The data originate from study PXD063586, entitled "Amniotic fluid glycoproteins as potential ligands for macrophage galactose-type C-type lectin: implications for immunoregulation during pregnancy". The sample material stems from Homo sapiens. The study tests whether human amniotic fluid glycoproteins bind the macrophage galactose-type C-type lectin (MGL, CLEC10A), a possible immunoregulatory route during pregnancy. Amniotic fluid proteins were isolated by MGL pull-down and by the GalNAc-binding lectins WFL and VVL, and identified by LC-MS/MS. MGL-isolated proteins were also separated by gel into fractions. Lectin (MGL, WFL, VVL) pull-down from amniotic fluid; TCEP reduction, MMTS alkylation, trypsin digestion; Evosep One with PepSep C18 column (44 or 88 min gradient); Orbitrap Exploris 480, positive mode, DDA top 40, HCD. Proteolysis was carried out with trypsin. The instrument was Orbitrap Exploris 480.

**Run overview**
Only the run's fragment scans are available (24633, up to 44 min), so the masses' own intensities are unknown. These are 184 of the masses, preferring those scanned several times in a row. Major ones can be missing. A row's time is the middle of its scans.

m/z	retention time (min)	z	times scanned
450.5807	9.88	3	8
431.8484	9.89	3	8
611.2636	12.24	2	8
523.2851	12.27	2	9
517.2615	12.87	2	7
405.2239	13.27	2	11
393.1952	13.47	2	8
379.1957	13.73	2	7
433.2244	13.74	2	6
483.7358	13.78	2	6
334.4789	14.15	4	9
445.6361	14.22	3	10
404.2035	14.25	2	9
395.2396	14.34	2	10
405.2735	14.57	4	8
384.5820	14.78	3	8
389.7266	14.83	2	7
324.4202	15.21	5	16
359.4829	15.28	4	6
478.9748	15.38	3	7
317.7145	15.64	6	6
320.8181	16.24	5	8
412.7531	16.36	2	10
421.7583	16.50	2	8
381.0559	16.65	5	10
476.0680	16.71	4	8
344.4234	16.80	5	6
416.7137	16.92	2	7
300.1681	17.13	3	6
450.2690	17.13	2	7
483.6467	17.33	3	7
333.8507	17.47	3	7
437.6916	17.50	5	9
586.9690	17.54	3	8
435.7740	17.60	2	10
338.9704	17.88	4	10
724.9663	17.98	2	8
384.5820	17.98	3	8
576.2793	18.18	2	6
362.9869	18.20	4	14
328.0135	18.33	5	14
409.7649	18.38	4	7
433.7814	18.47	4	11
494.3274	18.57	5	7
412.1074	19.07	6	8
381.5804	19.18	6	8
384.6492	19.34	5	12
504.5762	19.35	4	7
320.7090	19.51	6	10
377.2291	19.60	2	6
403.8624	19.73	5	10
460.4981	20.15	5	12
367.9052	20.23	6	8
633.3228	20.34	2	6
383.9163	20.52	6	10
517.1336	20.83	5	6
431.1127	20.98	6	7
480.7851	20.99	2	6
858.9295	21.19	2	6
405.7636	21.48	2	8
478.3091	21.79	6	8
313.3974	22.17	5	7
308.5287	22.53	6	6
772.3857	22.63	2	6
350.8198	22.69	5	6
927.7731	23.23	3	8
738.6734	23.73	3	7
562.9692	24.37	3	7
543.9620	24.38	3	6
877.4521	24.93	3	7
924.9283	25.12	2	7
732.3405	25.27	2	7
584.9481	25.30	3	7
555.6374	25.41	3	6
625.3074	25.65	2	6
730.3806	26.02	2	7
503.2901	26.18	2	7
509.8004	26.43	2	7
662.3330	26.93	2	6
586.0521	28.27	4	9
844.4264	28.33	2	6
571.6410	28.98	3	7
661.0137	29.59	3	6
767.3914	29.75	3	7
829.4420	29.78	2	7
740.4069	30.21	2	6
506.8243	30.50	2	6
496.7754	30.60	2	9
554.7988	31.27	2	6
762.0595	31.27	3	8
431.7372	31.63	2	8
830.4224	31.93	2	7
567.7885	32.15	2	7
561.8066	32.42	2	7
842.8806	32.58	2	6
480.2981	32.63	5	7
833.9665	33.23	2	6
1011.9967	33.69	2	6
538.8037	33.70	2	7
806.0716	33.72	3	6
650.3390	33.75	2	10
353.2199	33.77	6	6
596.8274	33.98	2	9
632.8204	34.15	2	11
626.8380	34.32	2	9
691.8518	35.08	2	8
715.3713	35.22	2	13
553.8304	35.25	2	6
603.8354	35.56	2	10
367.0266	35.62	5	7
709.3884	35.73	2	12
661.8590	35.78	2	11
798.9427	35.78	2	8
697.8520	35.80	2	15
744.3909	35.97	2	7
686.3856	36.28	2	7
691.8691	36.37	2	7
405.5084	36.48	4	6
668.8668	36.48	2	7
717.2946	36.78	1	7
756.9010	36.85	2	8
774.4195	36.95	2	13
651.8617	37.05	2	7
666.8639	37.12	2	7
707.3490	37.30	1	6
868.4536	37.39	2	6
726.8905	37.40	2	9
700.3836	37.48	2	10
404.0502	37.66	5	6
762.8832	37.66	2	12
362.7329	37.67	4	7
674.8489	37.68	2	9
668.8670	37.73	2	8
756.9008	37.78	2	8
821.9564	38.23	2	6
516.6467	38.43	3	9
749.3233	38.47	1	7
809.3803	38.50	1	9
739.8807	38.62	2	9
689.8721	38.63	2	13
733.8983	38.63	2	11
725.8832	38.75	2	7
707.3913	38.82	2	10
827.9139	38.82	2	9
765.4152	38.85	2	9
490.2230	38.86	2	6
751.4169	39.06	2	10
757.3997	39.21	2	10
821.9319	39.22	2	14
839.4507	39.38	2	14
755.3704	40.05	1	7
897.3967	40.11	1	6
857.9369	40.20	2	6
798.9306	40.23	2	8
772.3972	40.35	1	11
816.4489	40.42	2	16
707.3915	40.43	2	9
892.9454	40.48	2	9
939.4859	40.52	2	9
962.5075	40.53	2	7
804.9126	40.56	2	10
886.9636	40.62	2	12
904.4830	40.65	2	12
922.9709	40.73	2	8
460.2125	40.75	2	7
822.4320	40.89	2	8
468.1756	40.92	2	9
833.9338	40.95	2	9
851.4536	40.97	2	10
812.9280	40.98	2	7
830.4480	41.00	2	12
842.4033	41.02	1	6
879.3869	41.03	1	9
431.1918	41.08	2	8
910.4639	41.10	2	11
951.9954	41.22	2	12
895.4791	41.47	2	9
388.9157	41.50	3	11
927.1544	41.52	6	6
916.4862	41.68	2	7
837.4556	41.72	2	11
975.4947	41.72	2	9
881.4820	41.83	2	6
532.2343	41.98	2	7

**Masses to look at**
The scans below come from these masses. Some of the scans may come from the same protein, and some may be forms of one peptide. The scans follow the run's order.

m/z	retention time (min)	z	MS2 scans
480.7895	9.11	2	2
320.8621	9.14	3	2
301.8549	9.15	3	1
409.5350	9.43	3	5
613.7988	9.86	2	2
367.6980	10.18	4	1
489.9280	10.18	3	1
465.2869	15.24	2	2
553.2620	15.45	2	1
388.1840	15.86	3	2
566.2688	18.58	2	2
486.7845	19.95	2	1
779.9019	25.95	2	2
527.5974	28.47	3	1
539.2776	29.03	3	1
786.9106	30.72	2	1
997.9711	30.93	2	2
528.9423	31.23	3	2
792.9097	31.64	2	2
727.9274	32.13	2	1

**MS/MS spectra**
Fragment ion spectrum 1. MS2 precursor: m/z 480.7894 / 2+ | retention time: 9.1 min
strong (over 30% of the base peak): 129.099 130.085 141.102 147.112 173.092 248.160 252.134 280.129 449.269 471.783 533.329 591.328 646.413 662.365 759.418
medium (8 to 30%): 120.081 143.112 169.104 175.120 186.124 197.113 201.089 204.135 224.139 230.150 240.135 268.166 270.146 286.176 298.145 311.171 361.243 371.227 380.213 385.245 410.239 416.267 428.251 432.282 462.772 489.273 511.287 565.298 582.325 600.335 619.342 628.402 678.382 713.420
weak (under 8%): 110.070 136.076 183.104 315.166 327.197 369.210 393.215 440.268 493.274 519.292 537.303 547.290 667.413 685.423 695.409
Annotation: y_1 +K at 147.11 | y_2 +T at 248.16 | y_3 +L at 361.24 | y_4 +A at 432.28 | y_5 +T at 533.33 | y_6 +L at 646.41 | y_7^2 +K[Carbamidomethyl] at 416.27 | b_2 +EK[Carbamidomethyl] at 315.17 | b_3 +L at 428.25 | b_5 +TA at 600.34 | b_6 +L at 713.42 | y_1-NH3 at 130.09 | y_2-H2O at 230.15 | y_6-H2O at 628.40 | b_3-H2O at 410.24 | b_4-H2O at 511.29 | b_5-H2O at 582.33 | b_6-H2O at 695.41 | a_6 at 685.42 | precursor-H2O^2 at 471.78 | internal TA at 173.09 | internal LTA-H2O at 268.17 | internal LTA at 286.18
Candidate: EK[Carbamidomethyl]LTALTK
Confidence: 0.65
Other contenders: [Carbamidomethyl]-EKLTALTK 0.05
The doubt is over which residue is modified.
Protein: Apolipoprotein B-100 (APOB, P04114), if the peptide is right

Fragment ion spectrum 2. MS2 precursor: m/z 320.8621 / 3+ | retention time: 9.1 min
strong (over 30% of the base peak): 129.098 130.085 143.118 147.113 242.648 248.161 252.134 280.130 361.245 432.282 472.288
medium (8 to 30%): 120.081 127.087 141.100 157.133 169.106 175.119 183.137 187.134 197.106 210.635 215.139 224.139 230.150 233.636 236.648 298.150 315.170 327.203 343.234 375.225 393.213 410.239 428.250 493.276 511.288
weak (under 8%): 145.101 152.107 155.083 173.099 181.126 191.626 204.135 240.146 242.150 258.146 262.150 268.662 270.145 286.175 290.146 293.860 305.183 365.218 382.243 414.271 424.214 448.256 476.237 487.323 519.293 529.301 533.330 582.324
Annotation: y_1 +K at 147.11 | y_2 +T at 248.16 | y_3 +L at 361.25 | y_3^2 at 181.13 | y_4 +A at 432.28 | y_5 +T at 533.33 | b_2 +EK[Carbamidomethyl] at 315.17 | b_3 +L at 428.25 | b_4 +T at 529.30 | y_1-NH3 at 130.09 | y_2-H2O at 230.15 | y_3-H2O at 343.23 | y_4-H2O at 414.27 | b_3-H2O at 410.24 | b_4-H2O at 511.29 | b_5-H2O at 582.32 | internal LTA at 286.18
Candidate: EK[Carbamidomethyl]LTALTK
Confidence: 0.45
Other contenders: [Carbamidomethyl]-EKLTALTK 0.15; E[Carbamidomethyl]KLTALTK 0.10
The doubt is over which residue is modified.
Protein: Apolipoprotein B-100 (APOB, P04114), if the peptide is right

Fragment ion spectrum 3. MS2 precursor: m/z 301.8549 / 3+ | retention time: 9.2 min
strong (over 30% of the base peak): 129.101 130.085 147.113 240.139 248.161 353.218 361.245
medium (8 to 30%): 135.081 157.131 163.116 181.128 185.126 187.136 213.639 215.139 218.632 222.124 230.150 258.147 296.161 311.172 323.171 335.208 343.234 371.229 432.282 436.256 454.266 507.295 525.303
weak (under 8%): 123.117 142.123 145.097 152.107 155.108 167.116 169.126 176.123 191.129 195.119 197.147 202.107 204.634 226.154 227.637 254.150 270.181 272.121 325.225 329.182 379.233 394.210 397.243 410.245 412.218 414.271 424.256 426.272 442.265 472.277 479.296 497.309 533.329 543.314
Annotation: y_1 +K at 147.11 | y_2 +T at 248.16 | y_3 +L at 361.25 | y_3^2 at 181.13 | y_4 +A at 432.28 | y_5 +T at 533.33 | b_2 +EK at 258.15 | b_3 +L at 371.23 | b_4 +T at 472.28 | b_5 +A at 543.31 | y_1-H2O at 129.10 | y_1-NH3 at 130.09 | y_4-H2O at 414.27 | b_3-H2O at 353.22 | b_4-H2O at 454.27 | b_4-H2O^2 at 227.64 | b_5-H2O at 525.30 | a_2 at 230.15 | a_3 at 343.23 | internal LT at 215.14
Candidate: EKLTALTK
Confidence: 0.99
Protein: Apolipoprotein B-100 (APOB, P04114)

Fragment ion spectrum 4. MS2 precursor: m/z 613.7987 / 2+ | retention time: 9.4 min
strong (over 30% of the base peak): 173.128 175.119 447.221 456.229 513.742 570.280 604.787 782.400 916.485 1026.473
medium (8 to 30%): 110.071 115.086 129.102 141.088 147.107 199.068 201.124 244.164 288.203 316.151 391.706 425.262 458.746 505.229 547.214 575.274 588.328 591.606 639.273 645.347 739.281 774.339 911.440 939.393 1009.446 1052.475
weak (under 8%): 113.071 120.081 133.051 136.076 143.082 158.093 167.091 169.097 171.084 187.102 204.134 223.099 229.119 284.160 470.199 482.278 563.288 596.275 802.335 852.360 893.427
Annotation: y_1 +R at 175.12 | y_2 +I at 288.20 | y_3 +H at 425.26 | y_4 +Y at 588.33 | y_5 +H[Carbamidomethyl] at 782.40 | y_5^2 at 391.71 | y_6 +E at 911.44 | y_6^2 at 456.23 | y_7 +D at 1026.47 | y_7^2 at 513.74 | y_8^2 +L at 570.28 | b_2 +SL at 201.12 | b_3 +D at 316.15 | b_5 +EH[Carbamidomethyl] at 639.27 | b_6 +Y at 802.34 | b_7 +H at 939.39 | b_7^2 at 470.20 | b_8 +I at 1052.48 | y_1-NH3 at 158.09 | y_6-H2O at 893.43 | y_6-H2O^2 at 447.22 | y_7-NH3 at 1009.45 | y_7-NH3^2 at 505.23 | a_2 at 173.13 | a_6 at 774.34 | precursor-H2O^2 at 604.79 | internal LD at 229.12 | immonium H at 110.07 | immonium Y at 136.08
Candidate: SLDEH[Carbamidomethyl]YHIR
Confidence: 0.75
Protein: Apolipoprotein B-100 (APOB, P04114), if the peptide is right

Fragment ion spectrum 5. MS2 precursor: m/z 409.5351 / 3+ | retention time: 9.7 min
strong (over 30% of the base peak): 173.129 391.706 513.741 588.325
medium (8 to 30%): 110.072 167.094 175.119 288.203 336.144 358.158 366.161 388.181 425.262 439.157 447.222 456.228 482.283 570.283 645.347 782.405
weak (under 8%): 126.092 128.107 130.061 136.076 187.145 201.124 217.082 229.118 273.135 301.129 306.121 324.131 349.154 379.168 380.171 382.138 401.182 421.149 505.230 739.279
Annotation: y_1 +R at 175.12 | y_2 +I at 288.20 | y_3 +H at 425.26 | y_4 +Y at 588.33 | y_5 +H[Carbamidomethyl] at 782.41 | y_5^2 at 391.71 | y_6^2 +E at 456.23 | y_7^2 +D at 513.74 | y_8^2 +L at 570.28 | b_2 +SL at 201.12 | y_6-H2O^2 at 447.22 | y_7-NH3^2 at 505.23 | a_2 at 173.13 | internal LD at 229.12 | internal YH-CO at 273.14 | internal YH at 301.13 | internal EH[Carbamidomethyl]-H2O at 306.12 | internal EH[Carbamidomethyl] at 324.13 | internal LDE at 358.16 | internal DEH[Carbamidomethyl]-H2O at 421.15 | internal DEH[Carbamidomethyl] at 439.16 | immonium H at 110.07 | immonium Y at 136.08
Candidate: SLDEH[Carbamidomethyl]YHIR
Confidence: 0.45
Other contenders: SLDEHYH[Carbamidomethyl]IR 0.30
The doubt is over which residue is modified.
Protein: Apolipoprotein B-100 (APOB, P04114), if the peptide is right

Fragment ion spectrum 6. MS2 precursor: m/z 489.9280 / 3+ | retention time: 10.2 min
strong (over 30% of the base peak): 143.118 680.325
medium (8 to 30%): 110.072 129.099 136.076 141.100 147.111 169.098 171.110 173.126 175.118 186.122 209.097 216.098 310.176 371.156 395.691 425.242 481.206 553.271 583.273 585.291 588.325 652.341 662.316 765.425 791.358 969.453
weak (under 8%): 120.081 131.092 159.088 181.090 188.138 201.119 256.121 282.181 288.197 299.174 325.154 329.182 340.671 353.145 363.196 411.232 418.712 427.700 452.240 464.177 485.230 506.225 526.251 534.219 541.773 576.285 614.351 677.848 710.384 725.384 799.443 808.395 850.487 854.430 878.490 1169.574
Annotation: y_1 +R at 175.12 | y_4 +YHI at 588.33 | y_5 +H at 725.38 | y_5^2 at 363.20 | y_6 +E at 854.43 | y_7 +D at 969.45 | y_7^2 at 485.23 | y_8^2 +L at 541.77 | y_9 +S at 1169.57 | y_9^2 at 585.29 | y_10^2 +K[Carbamidomethyl] at 677.85 | b_5 at 614.35 | y_6-H2O^2 at 418.71 | y_9-H2O^2 at 576.29 | b_2-NH3 at 282.18 | b_2-H2O^2 at 141.10 | immonium H at 110.07 | immonium Y at 136.08
Candidate: LK[Carbamidomethyl]SLDEHYHIR
Confidence: 0.70
Other contenders: [Carbamidomethyl]-LKSLDEHYHIR 0.05
The doubt is over which residue is modified.
Protein: Apolipoprotein B-100 (APOB, P04114), if the peptide is right

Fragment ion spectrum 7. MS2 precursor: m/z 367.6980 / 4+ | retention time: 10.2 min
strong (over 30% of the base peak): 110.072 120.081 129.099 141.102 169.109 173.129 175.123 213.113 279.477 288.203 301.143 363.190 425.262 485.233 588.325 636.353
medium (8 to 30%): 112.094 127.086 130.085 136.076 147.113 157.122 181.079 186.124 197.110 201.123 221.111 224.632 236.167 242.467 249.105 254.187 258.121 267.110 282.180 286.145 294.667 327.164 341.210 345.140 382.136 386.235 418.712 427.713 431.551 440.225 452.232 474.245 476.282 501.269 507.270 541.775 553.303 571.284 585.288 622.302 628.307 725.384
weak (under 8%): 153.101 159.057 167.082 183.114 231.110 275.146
Annotation: y_2 +IR at 288.20 | y_3 +H at 425.26 | y_4 +Y at 588.33 | y_4^2 at 294.67 | y_5 +H at 725.38 | y_5^2 at 363.19 | y_5^3 at 242.47 | y_6^2 +E at 427.71 | y_7^2 +D at 485.23 | y_8^2 +L at 541.78 | y_9^2 +S at 585.29 | y_10^3 +K[Carbamidomethyl] at 452.23 | b_3 +LK[Carbamidomethyl]S at 386.24 | y_6-H2O^2 at 418.71 | b_2-NH3 at 282.18 | b_2-H2O^2 at 141.10 | internal SL-CO at 173.13 | internal SL-H2O at 183.11 | internal SL at 201.12 | internal EH at 267.11 | internal DEH at 382.14 | internal K[Carbamidomethyl]SLD at 501.27 | immonium H at 110.07 | immonium Y at 136.08
Candidate: LK[Carbamidomethyl]SLDEHYHIR
Confidence: 0.55
Other contenders: [Carbamidomethyl]-LKSLDEHYHIR 0.30
The doubt is over which residue is modified.
Protein: Apolipoprotein B-100 (APOB, P04114)

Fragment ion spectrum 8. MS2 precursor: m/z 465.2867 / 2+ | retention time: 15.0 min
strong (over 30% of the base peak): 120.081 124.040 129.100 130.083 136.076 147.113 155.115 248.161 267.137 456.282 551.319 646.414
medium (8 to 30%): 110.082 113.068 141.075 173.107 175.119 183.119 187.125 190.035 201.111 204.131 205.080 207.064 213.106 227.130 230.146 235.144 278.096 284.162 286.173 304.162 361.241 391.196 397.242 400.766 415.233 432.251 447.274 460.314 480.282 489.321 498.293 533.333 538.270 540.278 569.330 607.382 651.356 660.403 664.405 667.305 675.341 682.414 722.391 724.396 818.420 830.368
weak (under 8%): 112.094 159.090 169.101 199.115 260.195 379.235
Compared with scan 3, the neutral mass is about 26.02 Da heavier. The peaks in common include scan 3's y_1, y_2, y_3 and y_5. Shifted by that mass: scan 3's b_2 to 284.16, b_3 to 397.24, b_4 to 498.29, b_5 to 569.33.
Annotation: y_1 +K at 147.11 | y_2 +T at 248.16 | y_3 +L at 361.24 | y_5 +TA at 533.33 | y_6 +L at 646.41 | b_2 +[Delta:H(2)C(2)]-EK at 284.16 | b_3 +L at 397.24 | b_4 +T at 498.29 | b_5 +A at 569.33 | b_6 +L at 682.41 | b_2-NH3 at 267.14 | b_3-H2O at 379.24 | b_4-H2O at 480.28 | b_5-H2O at 551.32 | b_6-H2O at 664.41 | precursor-H2O^2 at 456.28
Candidate: [Delta:H(2)C(2)]-EKLTALTK
Confidence: 0.90
Protein: Apolipoprotein B-100 (APOB, P04114)

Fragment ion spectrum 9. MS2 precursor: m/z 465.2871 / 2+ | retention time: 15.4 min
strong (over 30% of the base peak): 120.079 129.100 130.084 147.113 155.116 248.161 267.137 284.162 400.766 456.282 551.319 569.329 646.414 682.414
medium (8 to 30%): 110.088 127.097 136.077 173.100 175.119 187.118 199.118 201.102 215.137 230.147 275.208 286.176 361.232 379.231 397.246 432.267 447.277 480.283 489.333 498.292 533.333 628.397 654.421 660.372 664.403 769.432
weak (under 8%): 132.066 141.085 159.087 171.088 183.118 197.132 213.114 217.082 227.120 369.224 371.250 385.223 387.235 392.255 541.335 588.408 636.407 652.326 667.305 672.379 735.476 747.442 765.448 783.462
Same precursor as scan 8 and at about the same time. Shared peaks include that scan's b_3, b_4, b_5, b_6, y_1, y_2, y_5 and y_6.
Annotation: y_1 +K at 147.11 | y_2 +T at 248.16 | y_5 +TAL at 533.33 | y_6 +L at 646.41 | b_2 +[Delta:H(2)C(2)]-EK at 284.16 | b_3 +L at 397.25 | b_4 +T at 498.29 | b_5 +A at 569.33 | b_6 +L at 682.41 | b_7 +T at 783.46 | y_1-NH3 at 130.08 | y_2-H2O at 230.15 | y_6-H2O at 628.40 | b_2-NH3 at 267.14 | b_3-H2O at 379.23 | b_4-H2O at 480.28 | b_5-H2O at 551.32 | b_6-H2O at 664.40 | b_7-H2O at 765.45 | a_5 at 541.34 | a_6 at 654.42 | precursor-H2O^2 at 456.28 | internal LT at 215.14 | internal LTA at 286.18
Candidate: [Delta:H(2)C(2)]-EKLTALTK
Confidence: 0.90
Protein: Apolipoprotein B-100 (APOB, P04114)

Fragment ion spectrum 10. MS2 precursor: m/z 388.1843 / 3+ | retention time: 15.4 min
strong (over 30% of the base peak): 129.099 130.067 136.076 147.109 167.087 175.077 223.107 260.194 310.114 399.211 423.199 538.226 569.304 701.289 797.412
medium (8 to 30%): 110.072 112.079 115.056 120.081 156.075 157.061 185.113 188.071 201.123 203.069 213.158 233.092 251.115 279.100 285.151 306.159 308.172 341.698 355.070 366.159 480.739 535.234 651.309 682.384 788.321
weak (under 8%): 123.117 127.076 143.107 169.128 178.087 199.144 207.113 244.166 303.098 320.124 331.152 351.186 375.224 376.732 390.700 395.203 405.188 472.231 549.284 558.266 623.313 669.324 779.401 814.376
Annotation: y_2 +LK at 260.19 | y_3 +D at 375.22 | y_4 +H[Carbamidomethyl] at 569.30 | y_4^2 at 285.15 | y_5 +L at 682.38 | y_5^2 at 341.70 | y_6 +D at 797.41 | y_6^2 at 399.21 | y_7^2 +Y at 480.74 | b_2 +DS at 203.07 | b_6 at 788.32 | y_6-H2O at 779.40 | y_6-NH3^2 at 390.70 | y_7-NH3^2 at 472.23 | internal DLH[Carbamidomethyl] at 423.20 | internal DLH[Carbamidomethyl]D at 538.23 | immonium H at 110.07 | immonium Y at 136.08
Candidate: DSYDLH[Carbamidomethyl]DLK
Confidence: 0.75
Protein: Apolipoprotein B-100 (APOB, P04114), if the peptide is right

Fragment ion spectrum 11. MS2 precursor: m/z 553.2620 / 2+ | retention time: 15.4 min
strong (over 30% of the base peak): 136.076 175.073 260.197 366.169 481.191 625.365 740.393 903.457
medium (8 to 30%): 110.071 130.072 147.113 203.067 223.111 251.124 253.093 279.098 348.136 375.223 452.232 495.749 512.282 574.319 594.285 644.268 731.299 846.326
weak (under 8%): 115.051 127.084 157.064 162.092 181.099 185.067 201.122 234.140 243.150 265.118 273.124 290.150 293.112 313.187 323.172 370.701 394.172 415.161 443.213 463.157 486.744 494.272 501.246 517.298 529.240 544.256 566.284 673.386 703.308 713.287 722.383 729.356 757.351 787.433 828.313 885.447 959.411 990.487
Annotation: y_1 +K at 147.11 | y_2 +L at 260.20 | y_3 +D at 375.22 | y_4 +H at 512.28 | y_5 +L at 625.37 | y_5^2 at 313.19 | y_6 +D at 740.39 | y_6^2 at 370.70 | y_7 +Y at 903.46 | y_7^2 at 452.23 | y_8 +S at 990.49 | y_8^2 at 495.75 | b_2 +DS at 203.07 | b_6 at 731.30 | b_7 +D at 846.33 | b_8 +L at 959.41 | y_4-H2O at 494.27 | y_6-H2O at 722.38 | y_7-H2O at 885.45 | y_8-H2O^2 at 486.74 | b_6-H2O at 713.29 | b_7-H2O at 828.31 | a_2 at 175.07 | a_6 at 703.31 | precursor-H2O^2 at 544.26 | internal HD at 253.09 | internal YD at 279.10 | internal YDLH at 529.24 | immonium H at 110.07 | immonium Y at 136.08
Candidate: DSYDLHDLK
Confidence: 0.99
Protein: Apolipoprotein B-100 (APOB, P04114)

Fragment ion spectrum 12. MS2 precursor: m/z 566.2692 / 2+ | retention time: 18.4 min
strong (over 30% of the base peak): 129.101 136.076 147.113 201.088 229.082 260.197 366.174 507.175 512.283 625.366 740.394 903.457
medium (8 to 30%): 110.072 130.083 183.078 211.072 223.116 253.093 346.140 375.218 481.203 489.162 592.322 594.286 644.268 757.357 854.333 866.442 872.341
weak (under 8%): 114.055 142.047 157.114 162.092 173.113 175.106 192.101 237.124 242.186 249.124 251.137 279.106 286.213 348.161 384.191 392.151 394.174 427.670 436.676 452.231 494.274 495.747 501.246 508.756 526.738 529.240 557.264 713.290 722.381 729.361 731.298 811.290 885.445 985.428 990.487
Relative to scan 11, this peptide measures about 26.01 Da heavier. Shared peaks include that scan's y_2, y_4, y_5, y_6, y_7, y_7^2, y_8 and y_8^2. Moved by the same mass: that scan's b_2 to 229.08, b_7 to 872.34, b_8 to 985.43.
Annotation: y_1 +K at 147.11 | y_2 +L at 260.20 | y_4 +HD at 512.28 | y_5 +L at 625.37 | y_6 +D at 740.39 | y_7 +Y at 903.46 | y_7^2 at 452.23 | y_8 +S at 990.49 | y_8^2 at 495.75 | b_2 +[Delta:H(2)C(2)]-DS at 229.08 | b_4 +YD at 507.18 | b_7 +LHD at 872.34 | b_7^2 at 436.68 | b_8 +L at 985.43 | y_1-H2O at 129.10 | y_2-H2O at 242.19 | y_4-H2O at 494.27 | y_6-H2O at 722.38 | y_7-H2O at 885.45 | b_2-H2O at 211.07 | b_4-H2O at 489.16 | b_7-H2O at 854.33 | b_7-H2O^2 at 427.67 | a_1 at 114.06 | a_2 at 201.09 | precursor-H2O^2 at 557.26 | internal HD at 253.09 | internal DLH at 366.17 | internal DLHD at 481.20 | internal YDLH at 529.24 | immonium H at 110.07 | immonium Y at 136.08
Candidate: [Delta:H(2)C(2)]-DSYDLHDLK
Confidence: 0.85
Protein: Apolipoprotein B-100 (APOB, P04114)

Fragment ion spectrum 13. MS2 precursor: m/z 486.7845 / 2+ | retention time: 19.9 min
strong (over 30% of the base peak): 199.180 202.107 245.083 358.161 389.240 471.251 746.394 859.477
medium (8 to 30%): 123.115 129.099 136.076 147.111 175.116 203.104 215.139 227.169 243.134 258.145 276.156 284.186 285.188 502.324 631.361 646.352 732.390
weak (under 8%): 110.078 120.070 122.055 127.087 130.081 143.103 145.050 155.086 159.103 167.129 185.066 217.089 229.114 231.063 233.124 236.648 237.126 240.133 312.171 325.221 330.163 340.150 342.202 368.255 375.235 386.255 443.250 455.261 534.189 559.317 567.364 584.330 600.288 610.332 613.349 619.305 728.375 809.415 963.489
Annotation: y_1 +K at 147.11 | y_2 +E at 276.16 | y_3 +I at 389.24 | y_4 +I at 502.32 | y_5 +E at 631.36 | y_6 +D at 746.39 | y_7 +I at 859.48 | b_3 +IID at 342.20 | b_5 +EI at 584.33 | y_2-H2O at 258.15 | a_2 at 199.18 | internal EI-CO at 215.14 | internal EI at 243.13 | internal IDE-H2O at 340.15 | internal IDE at 358.16
Candidate: IIDEIIEK
Confidence: 0.99
Protein: Apolipoprotein B-100 (APOB, P04114)

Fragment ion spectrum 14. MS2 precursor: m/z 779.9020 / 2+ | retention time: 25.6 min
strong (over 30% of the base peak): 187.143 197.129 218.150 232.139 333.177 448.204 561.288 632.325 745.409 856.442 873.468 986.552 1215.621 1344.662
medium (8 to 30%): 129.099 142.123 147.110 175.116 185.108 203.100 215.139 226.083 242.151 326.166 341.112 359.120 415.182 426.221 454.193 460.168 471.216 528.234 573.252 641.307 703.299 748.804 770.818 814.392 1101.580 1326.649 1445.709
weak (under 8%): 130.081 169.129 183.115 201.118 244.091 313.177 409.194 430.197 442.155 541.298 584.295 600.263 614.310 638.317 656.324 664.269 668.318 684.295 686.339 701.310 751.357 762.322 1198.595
Annotation: y_2 +AK at 218.15 | y_3 +D at 333.18 | y_4 +D at 448.20 | y_5 +L at 561.29 | y_6 +A at 632.33 | y_7 +I at 745.41 | y_8 +Q at 873.47 | y_9 +I at 986.55 | y_10 +D at 1101.58 | y_11 +N at 1215.62 | y_12 +E at 1344.66 | y_13 +T at 1445.71 | b_2 +IT at 215.14 | b_5 +END at 573.25 | b_6 +I at 686.34 | b_7 +Q at 814.39 | y_4-H2O at 430.20 | y_6-H2O at 614.31 | y_8-NH3 at 856.44 | y_11-NH3 at 1198.60 | y_12-H2O at 1326.65 | b_2-H2O at 197.13 | b_6-H2O at 668.32 | a_2 at 187.14 | internal EN-H2O at 226.08 | internal IQ at 242.15 | internal EN at 244.09 | internal END-H2O at 341.11 | internal END at 359.12 | internal ALDD at 415.18 | internal TEND at 460.17 | internal NDIQ at 471.22
Candidate: ITENDIQIALDDAK
Confidence: 0.99
Protein: Apolipoprotein B-100 (APOB, P04114)

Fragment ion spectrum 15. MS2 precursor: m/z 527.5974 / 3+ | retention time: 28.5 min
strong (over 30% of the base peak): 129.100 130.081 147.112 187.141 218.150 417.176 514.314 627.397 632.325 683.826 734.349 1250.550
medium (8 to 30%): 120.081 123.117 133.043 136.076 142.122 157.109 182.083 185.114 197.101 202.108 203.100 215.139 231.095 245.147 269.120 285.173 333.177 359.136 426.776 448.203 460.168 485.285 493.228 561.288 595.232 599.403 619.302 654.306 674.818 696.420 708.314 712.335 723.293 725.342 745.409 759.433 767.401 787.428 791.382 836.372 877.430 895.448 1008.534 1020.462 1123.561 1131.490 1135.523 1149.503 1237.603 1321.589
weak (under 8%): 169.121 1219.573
Compared with scan 14, the neutral mass is about 21.98 Da heavier. Shared peaks include that scan's b_2, y_2, y_3, y_4, y_5, y_6 and y_7. Moved by the same mass: scan 14's b_5 to 595.23, b_6 to 708.31, b_7 to 836.37, y_10 to 1123.56, y_11 to 1237.60.
Annotation: y_1 +K at 147.11 | y_2 +A at 218.15 | y_3 +D at 333.18 | y_4 +D at 448.20 | y_5 +L at 561.29 | y_6 +A at 632.33 | y_7 +I at 745.41 | y_10 +D[Cation:Na]IQ at 1123.56 | y_11 +N at 1237.60 | y_11^2 at 619.30 | y_12^2 +E at 683.83 | y_13^2 +T at 734.35 | b_2 +IT at 215.14 | b_5 +END[Cation:Na] at 595.23 | b_6 +I at 708.31 | b_7 +Q at 836.37 | y_12-H2O^2 at 674.82 | y_13-H2O^2 at 725.34
Candidate: ITENDIQIALDDAK plus a sodium ion in place of a proton (+21.982 Da), site not determined
Confidence: 0.90
Protein: Apolipoprotein B-100 (APOB, P04114)

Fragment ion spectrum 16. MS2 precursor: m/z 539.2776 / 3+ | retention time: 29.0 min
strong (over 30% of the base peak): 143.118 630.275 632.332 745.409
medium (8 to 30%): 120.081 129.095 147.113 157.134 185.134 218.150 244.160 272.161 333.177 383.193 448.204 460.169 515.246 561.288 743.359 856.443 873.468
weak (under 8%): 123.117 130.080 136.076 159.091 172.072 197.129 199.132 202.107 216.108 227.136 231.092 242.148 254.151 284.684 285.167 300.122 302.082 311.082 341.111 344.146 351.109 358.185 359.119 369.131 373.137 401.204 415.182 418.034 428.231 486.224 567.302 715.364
Compared with scan 14, the neutral mass is about 57.02 Da heavier. Recurring here: that scan's y_2, y_3, y_4, y_5, y_6, y_7 and y_8. Shifted by that mass: that scan's b_2 to 272.16, b_5 to 630.28, b_6 to 743.36.
Annotation: y_1 +K at 147.11 | y_2 +A at 218.15 | y_3 +D at 333.18 | y_4 +D at 448.20 | y_5 +L at 561.29 | y_6 +A at 632.33 | y_7 +I at 745.41 | y_8 +Q at 873.47 | b_2 +[Carbamidomethyl]-IT at 272.16 | b_3 +E at 401.20 | b_4 +N at 515.25 | b_5 +D at 630.28 | b_6 +I at 743.36 | y_8-NH3 at 856.44 | y_8-H2O^2 at 428.23 | b_2-H2O at 254.15 | b_3-H2O at 383.19 | a_1 at 143.12 | a_6 at 715.36 | internal IQ at 242.15 | internal END-H2O at 341.11 | internal LDD at 344.15 | internal END at 359.12 | internal ALDD at 415.18 | internal TEND at 460.17
Candidate: [Carbamidomethyl]-ITENDIQIALDDAK
Confidence: 0.75
Protein: Apolipoprotein B-100 (APOB, P04114), if the peptide is right

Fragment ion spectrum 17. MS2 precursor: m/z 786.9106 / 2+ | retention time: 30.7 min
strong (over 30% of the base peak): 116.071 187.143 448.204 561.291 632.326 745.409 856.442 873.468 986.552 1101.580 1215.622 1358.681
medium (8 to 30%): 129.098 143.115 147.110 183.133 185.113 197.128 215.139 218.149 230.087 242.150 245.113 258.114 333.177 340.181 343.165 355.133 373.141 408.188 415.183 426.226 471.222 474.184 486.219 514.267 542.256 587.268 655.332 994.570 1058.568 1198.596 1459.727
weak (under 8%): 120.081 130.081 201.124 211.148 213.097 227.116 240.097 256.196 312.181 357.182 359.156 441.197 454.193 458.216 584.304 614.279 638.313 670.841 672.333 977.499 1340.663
Against scan 14, the neutral mass is about 14.02 Da heavier. The peaks in common include that scan's y_4, y_5, y_6, y_7, y_8, y_9, y_10 and y_11. Moved by the same mass: that scan's b_5 to 587.27, y_12 to 1358.68, y_13 to 1459.73.
Annotation: y_2 +AK at 218.15 | y_3 +D at 333.18 | y_4 +D at 448.20 | y_5 +L at 561.29 | y_6 +A at 632.33 | y_7 +I at 745.41 | y_8 +Q at 873.47 | y_9 +I at 986.55 | y_10 +D at 1101.58 | y_11 +N at 1215.62 | y_12 +E[Methyl] at 1358.68 | y_13 +T at 1459.73 | b_2 +IT at 215.14 | b_5 +E[Methyl]ND at 587.27 | y_2-NH3 at 201.12 | y_8-NH3 at 856.44 | y_11-NH3 at 1198.60 | y_12-H2O at 1340.66 | y_12-H2O^2 at 670.84 | b_2-H2O at 197.13 | a_2 at 187.14 | internal IQ at 242.15 | internal TE[Methyl] at 245.11 | internal TE[Methyl]N at 359.16 | internal ALDD at 415.18 | internal NDIQ at 471.22 | internal TE[Methyl]ND at 474.18 | internal E[Methyl]NDI at 486.22
Candidate: ITE[Methyl]NDIQIALDDAK
Confidence: 0.90
Protein: Apolipoprotein B-100 (APOB, P04114)

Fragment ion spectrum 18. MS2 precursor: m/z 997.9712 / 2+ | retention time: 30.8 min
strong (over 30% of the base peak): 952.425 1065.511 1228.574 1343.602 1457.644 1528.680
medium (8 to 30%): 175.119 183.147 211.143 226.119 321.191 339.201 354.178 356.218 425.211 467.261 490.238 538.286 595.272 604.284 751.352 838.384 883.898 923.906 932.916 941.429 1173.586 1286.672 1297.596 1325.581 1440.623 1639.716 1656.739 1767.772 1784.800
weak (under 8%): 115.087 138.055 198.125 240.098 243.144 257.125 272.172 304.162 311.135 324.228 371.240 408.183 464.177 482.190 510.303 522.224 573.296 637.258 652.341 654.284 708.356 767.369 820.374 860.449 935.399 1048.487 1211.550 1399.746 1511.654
Annotation: y_1 +R at 175.12 | y_2 +E at 304.16 | y_3 +W at 490.24 | y_4 +N at 604.28 | y_5 +F at 751.35 | y_6 +S at 838.38 | y_7 +N at 952.43 | y_8 +L at 1065.51 | y_9 +Y at 1228.57 | y_10 +D at 1343.60 | y_11 +N at 1457.64 | y_12 +A at 1528.68 | y_13 +Q at 1656.74 | y_14 +Q at 1784.80 | y_15^2 +P at 941.43 | b_2 +LP at 211.14 | b_3 +Q at 339.20 | b_4 +Q at 467.26 | b_6 +AN at 652.34 | b_7 +D at 767.37 | y_6-H2O at 820.37 | y_7-NH3 at 935.40 | y_8-NH3 at 1048.49 | y_9-NH3 at 1211.55 | y_10-H2O at 1325.58 | y_11-NH3 at 1440.62 | y_12-NH3 at 1511.65 | y_13-NH3 at 1639.72 | y_14-NH3 at 1767.77 | y_14-H2O^2 at 883.90 | y_15-NH3^2 at 932.92 | b_3-H2O at 321.19 | a_2 at 183.15 | internal PQ-CO at 198.13 | internal PQ at 226.12 | internal QQ at 257.13 | internal PQQ at 354.18 | internal PQQA at 425.21 | internal ANDY at 464.18 | internal PQQAND at 654.28
Candidate: LPQQANDYLNSFNWER
Confidence: 0.99
Protein: Apolipoprotein B-100 (APOB, P04114)

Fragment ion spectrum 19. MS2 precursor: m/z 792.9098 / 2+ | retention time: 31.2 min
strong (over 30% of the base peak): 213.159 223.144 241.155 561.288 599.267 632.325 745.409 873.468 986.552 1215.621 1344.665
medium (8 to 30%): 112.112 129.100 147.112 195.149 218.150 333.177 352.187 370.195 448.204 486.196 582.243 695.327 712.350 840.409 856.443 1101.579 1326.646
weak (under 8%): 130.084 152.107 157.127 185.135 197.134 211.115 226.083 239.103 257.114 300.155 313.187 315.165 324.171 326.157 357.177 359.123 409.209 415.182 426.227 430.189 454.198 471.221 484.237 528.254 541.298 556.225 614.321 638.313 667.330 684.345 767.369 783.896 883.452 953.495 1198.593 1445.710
Compared with scan 14, the neutral mass is about 26.02 Da heavier. The peaks in common include scan 14's y_6, y_7, y_8, y_9, y_10, y_11, y_12 and y_13. Shifted by that mass: scan 14's b_2 to 241.16, b_5 to 599.27, b_6 to 712.35, b_7 to 840.41.
Annotation: y_1 +K at 147.11 | y_2 +A at 218.15 | y_3 +D at 333.18 | y_4 +D at 448.20 | y_5 +L at 561.29 | y_6 +A at 632.33 | y_7 +I at 745.41 | y_8 +Q at 873.47 | y_9 +I at 986.55 | y_10 +D at 1101.58 | y_11 +N at 1215.62 | y_12 +E at 1344.67 | y_13 +T at 1445.71 | b_2 +[Delta:H(2)C(2)]-IT at 241.16 | b_3 +E at 370.20 | b_4 +N at 484.24 | b_5 +D at 599.27 | b_6 +I at 712.35 | b_7 +Q at 840.41 | b_8 +I at 953.50 | y_1-NH3 at 130.08 | y_3-H2O at 315.17 | y_4-H2O at 430.19 | y_6-H2O at 614.32 | y_8-NH3 at 856.44 | y_11-NH3 at 1198.59 | y_12-H2O at 1326.65 | b_2-H2O at 223.14 | b_3-H2O at 352.19 | b_5-NH3 at 582.24 | b_6-NH3 at 695.33 | a_1 at 112.11 | a_2 at 213.16 | internal ALD at 300.16 | internal QIA at 313.19 | internal DIQ at 357.18 | internal END at 359.12 | internal ALDD at 415.18 | internal NDIQ at 471.22
Candidate: [Delta:H(2)C(2)]-ITENDIQIALDDAK
Confidence: 0.80
Protein: Apolipoprotein B-100 (APOB, P04114), if the peptide is right

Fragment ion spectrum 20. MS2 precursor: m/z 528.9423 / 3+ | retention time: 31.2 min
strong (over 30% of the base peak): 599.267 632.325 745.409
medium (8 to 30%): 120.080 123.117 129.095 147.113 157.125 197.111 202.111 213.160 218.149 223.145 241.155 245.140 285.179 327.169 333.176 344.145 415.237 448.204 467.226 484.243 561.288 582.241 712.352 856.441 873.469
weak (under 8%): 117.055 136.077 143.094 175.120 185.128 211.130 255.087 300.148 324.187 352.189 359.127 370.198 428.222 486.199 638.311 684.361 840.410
Against scan 14, the neutral mass is about 26.02 Da heavier. Shared peaks include that scan's y_2, y_3, y_4, y_5, y_6, y_7 and y_8. Moved by the same mass: that scan's b_2 to 241.16, b_5 to 599.27, b_6 to 712.35, b_7 to 840.41.
Annotation: y_1 +K at 147.11 | y_2 +A at 218.15 | y_3 +D at 333.18 | y_4 +D at 448.20 | y_5 +L at 561.29 | y_6 +A at 632.33 | y_7 +I at 745.41 | y_8 +Q at 873.47 | b_2 +[Delta:H(2)C(2)]-IT at 241.16 | b_3 +E at 370.20 | b_4 +N at 484.24 | b_5 +D at 599.27 | b_6 +I at 712.35 | b_7 +Q at 840.41 | y_8-NH3 at 856.44 | b_2-H2O at 223.15 | b_3-H2O at 352.19 | b_5-NH3 at 582.24 | a_2 at 213.16 | a_6 at 684.36 | internal IA at 185.13 | internal LDD at 344.15
Candidate: [Delta:H(2)C(2)]-ITENDIQIALDDAK
Confidence: 0.85
Protein: Apolipoprotein B-100 (APOB, P04114)

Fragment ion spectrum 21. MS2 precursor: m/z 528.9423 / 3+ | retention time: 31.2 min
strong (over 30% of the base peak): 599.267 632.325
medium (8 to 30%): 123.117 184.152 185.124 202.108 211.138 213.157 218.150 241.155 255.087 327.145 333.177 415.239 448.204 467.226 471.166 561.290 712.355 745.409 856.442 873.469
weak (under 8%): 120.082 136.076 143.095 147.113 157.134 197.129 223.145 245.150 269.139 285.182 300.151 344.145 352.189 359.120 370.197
The same precursor as scan 20 and at about the same time. Shared peaks include that scan's y_1, y_2, y_3, y_4, y_5, y_6, y_7 and y_8.
Annotation: y_1 +K at 147.11 | y_2 +A at 218.15 | y_3 +D at 333.18 | y_4 +D at 448.20 | y_5 +L at 561.29 | y_6 +A at 632.33 | y_7 +I at 745.41 | y_8 +Q at 873.47 | b_2 +[Delta:H(2)C(2)]-IT at 241.16 | b_3 +E at 370.20 | b_5 +ND at 599.27 | b_6 +I at 712.36 | y_8-NH3 at 856.44 | b_2-H2O at 223.15 | b_3-H2O at 352.19 | a_2 at 213.16 | internal LDD at 344.15 | internal END at 359.12
Candidate: [Delta:H(2)C(2)]-ITENDIQIALDDAK
Confidence: 0.90
Protein: Apolipoprotein B-100 (APOB, P04114)

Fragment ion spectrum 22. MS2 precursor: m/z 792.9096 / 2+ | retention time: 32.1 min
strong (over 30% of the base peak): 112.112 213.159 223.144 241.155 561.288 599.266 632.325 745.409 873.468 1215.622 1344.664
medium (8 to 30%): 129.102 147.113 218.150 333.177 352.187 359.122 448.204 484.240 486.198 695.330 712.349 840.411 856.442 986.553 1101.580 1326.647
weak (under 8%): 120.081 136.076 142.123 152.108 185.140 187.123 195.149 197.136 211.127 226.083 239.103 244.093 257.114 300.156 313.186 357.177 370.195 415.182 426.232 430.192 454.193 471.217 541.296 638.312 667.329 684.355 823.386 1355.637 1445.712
The same neutral mass as scan 20, at another charge. The peaks in common include scan 20's y_1, y_2, y_3, y_4, y_5, y_6, y_7 and y_8.
Annotation: y_1 +K at 147.11 | y_2 +A at 218.15 | y_3 +D at 333.18 | y_4 +D at 448.20 | y_5 +L at 561.29 | y_6 +A at 632.33 | y_7 +I at 745.41 | y_8 +Q at 873.47 | y_9 +I at 986.55 | y_10 +D at 1101.58 | y_11 +N at 1215.62 | y_12 +E at 1344.66 | y_13 +T at 1445.71 | b_2 +[Delta:H(2)C(2)]-IT at 241.16 | b_3 +E at 370.20 | b_4 +N at 484.24 | b_5 +D at 599.27 | b_6 +I at 712.35 | b_7 +Q at 840.41 | y_1-H2O at 129.10 | y_4-H2O at 430.19 | y_8-NH3 at 856.44 | y_12-H2O at 1326.65 | b_2-H2O at 223.14 | b_3-H2O at 352.19 | b_6-NH3 at 695.33 | b_7-NH3 at 823.39 | a_1 at 112.11 | a_2 at 213.16 | a_6 at 684.36 | internal EN-H2O at 226.08 | internal EN at 244.09 | internal ALD at 300.16 | internal QIA at 313.19 | internal DIQ at 357.18 | internal END at 359.12 | internal ALDD at 415.18 | internal NDIQ at 471.22
Candidate: [Delta:H(2)C(2)]-ITENDIQIALDDAK
Confidence: 0.85
Protein: Apolipoprotein B-100 (APOB, P04114)

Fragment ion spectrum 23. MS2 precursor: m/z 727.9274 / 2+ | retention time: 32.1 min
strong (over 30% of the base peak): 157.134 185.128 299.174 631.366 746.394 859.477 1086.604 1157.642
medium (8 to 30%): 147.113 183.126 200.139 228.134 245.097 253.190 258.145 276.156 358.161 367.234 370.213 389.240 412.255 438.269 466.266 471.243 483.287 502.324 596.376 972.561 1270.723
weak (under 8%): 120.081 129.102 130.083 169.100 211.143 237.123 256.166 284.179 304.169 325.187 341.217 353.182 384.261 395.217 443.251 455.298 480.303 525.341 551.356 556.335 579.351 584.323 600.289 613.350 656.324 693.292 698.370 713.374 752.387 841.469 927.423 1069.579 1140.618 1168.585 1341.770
Against scan 13, this peptide measures about 482.29 Da heavier. Shared peaks include scan 13's y_1, y_2, y_3, y_4, y_5, y_6 and y_7.
Annotation: y_1 +K at 147.11 | y_2 +E at 276.16 | y_3 +I at 389.24 | y_4 +I at 502.32 | y_5 +E at 631.37 | y_6 +D at 746.39 | y_7 +I at 859.48 | y_8 +I at 972.56 | y_9 +N at 1086.60 | y_10 +A at 1157.64 | y_11 +I at 1270.72 | y_12 +A at 1341.77 | b_2 +IA at 185.13 | b_5 +IAN at 483.29 | b_6 +I at 596.38 | y_1-H2O at 129.10 | y_2-H2O at 258.15 | y_5-H2O at 613.35 | y_7-H2O at 841.47 | y_9-NH3 at 1069.58 | y_10-NH3 at 1140.62 | b_5-NH3 at 466.27 | b_6-NH3 at 579.35 | a_2 at 157.13 | a_5 at 455.30 | internal NI-CO at 200.14 | internal NI at 228.13 | internal AIA at 256.17 | internal IAN at 299.17 | internal NII at 341.22 | internal IDE at 358.16 | internal IANI at 412.26 | internal IIDE at 471.24
Candidate: IAIANIIDEIIEK
Confidence: 0.99
Protein: Apolipoprotein B-100 (APOB, P04114)

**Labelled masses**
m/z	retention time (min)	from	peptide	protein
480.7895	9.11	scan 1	EK[Carbamidomethyl]LTALTK (uncertain)	APOB, if the peptide is right
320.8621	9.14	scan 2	EK[Carbamidomethyl]LTALTK (only a guess)	APOB, if the peptide is right
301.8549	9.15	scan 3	EKLTALTK	APOB
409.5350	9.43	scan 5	SLDEH[Carbamidomethyl]YHIR (only a guess)	APOB, if the peptide is right
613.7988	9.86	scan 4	SLDEH[Carbamidomethyl]YHIR (uncertain)	APOB, if the peptide is right
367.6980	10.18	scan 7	LK[Carbamidomethyl]SLDEHYHIR (site uncertain)	APOB
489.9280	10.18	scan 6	LK[Carbamidomethyl]SLDEHYHIR (uncertain)	APOB, if the peptide is right
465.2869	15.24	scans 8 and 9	[Delta:H(2)C(2)]-EKLTALTK	APOB
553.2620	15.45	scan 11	DSYDLHDLK	APOB
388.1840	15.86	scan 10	DSYDLH[Carbamidomethyl]DLK (uncertain)	APOB, if the peptide is right
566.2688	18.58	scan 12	[Delta:H(2)C(2)]-DSYDLHDLK	APOB
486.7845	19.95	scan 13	IIDEIIEK	APOB
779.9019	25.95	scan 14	ITENDIQIALDDAK	APOB
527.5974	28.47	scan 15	ITENDIQIALDDAK plus a sodium ion in place of a proton (+21.982 Da), site not determined	APOB
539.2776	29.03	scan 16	[Carbamidomethyl]-ITENDIQIALDDAK (uncertain)	APOB, if the peptide is right
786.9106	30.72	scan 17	ITE[Methyl]NDIQIALDDAK	APOB
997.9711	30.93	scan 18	LPQQANDYLNSFNWER	APOB
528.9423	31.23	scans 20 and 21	[Delta:H(2)C(2)]-ITENDIQIALDDAK	APOB
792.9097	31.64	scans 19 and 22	[Delta:H(2)C(2)]-ITENDIQIALDDAK	APOB
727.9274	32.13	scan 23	IAIANIIDEIIEK	APOB

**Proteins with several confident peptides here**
- Scans 3, 7, 8, 9, 11, 12, 13, 14, 15, 17, 18, 20, 21, 22 and 23: 7 peptides of Apolipoprotein B-100 (APOB, P04114). These scans cover residues 2118-2133, 2140-2147, 2151-2164 and 2187-2219 of its 4563 residues. Scans 1, 2, 4, 5, 6, 10, 16 and 19 may belong here too.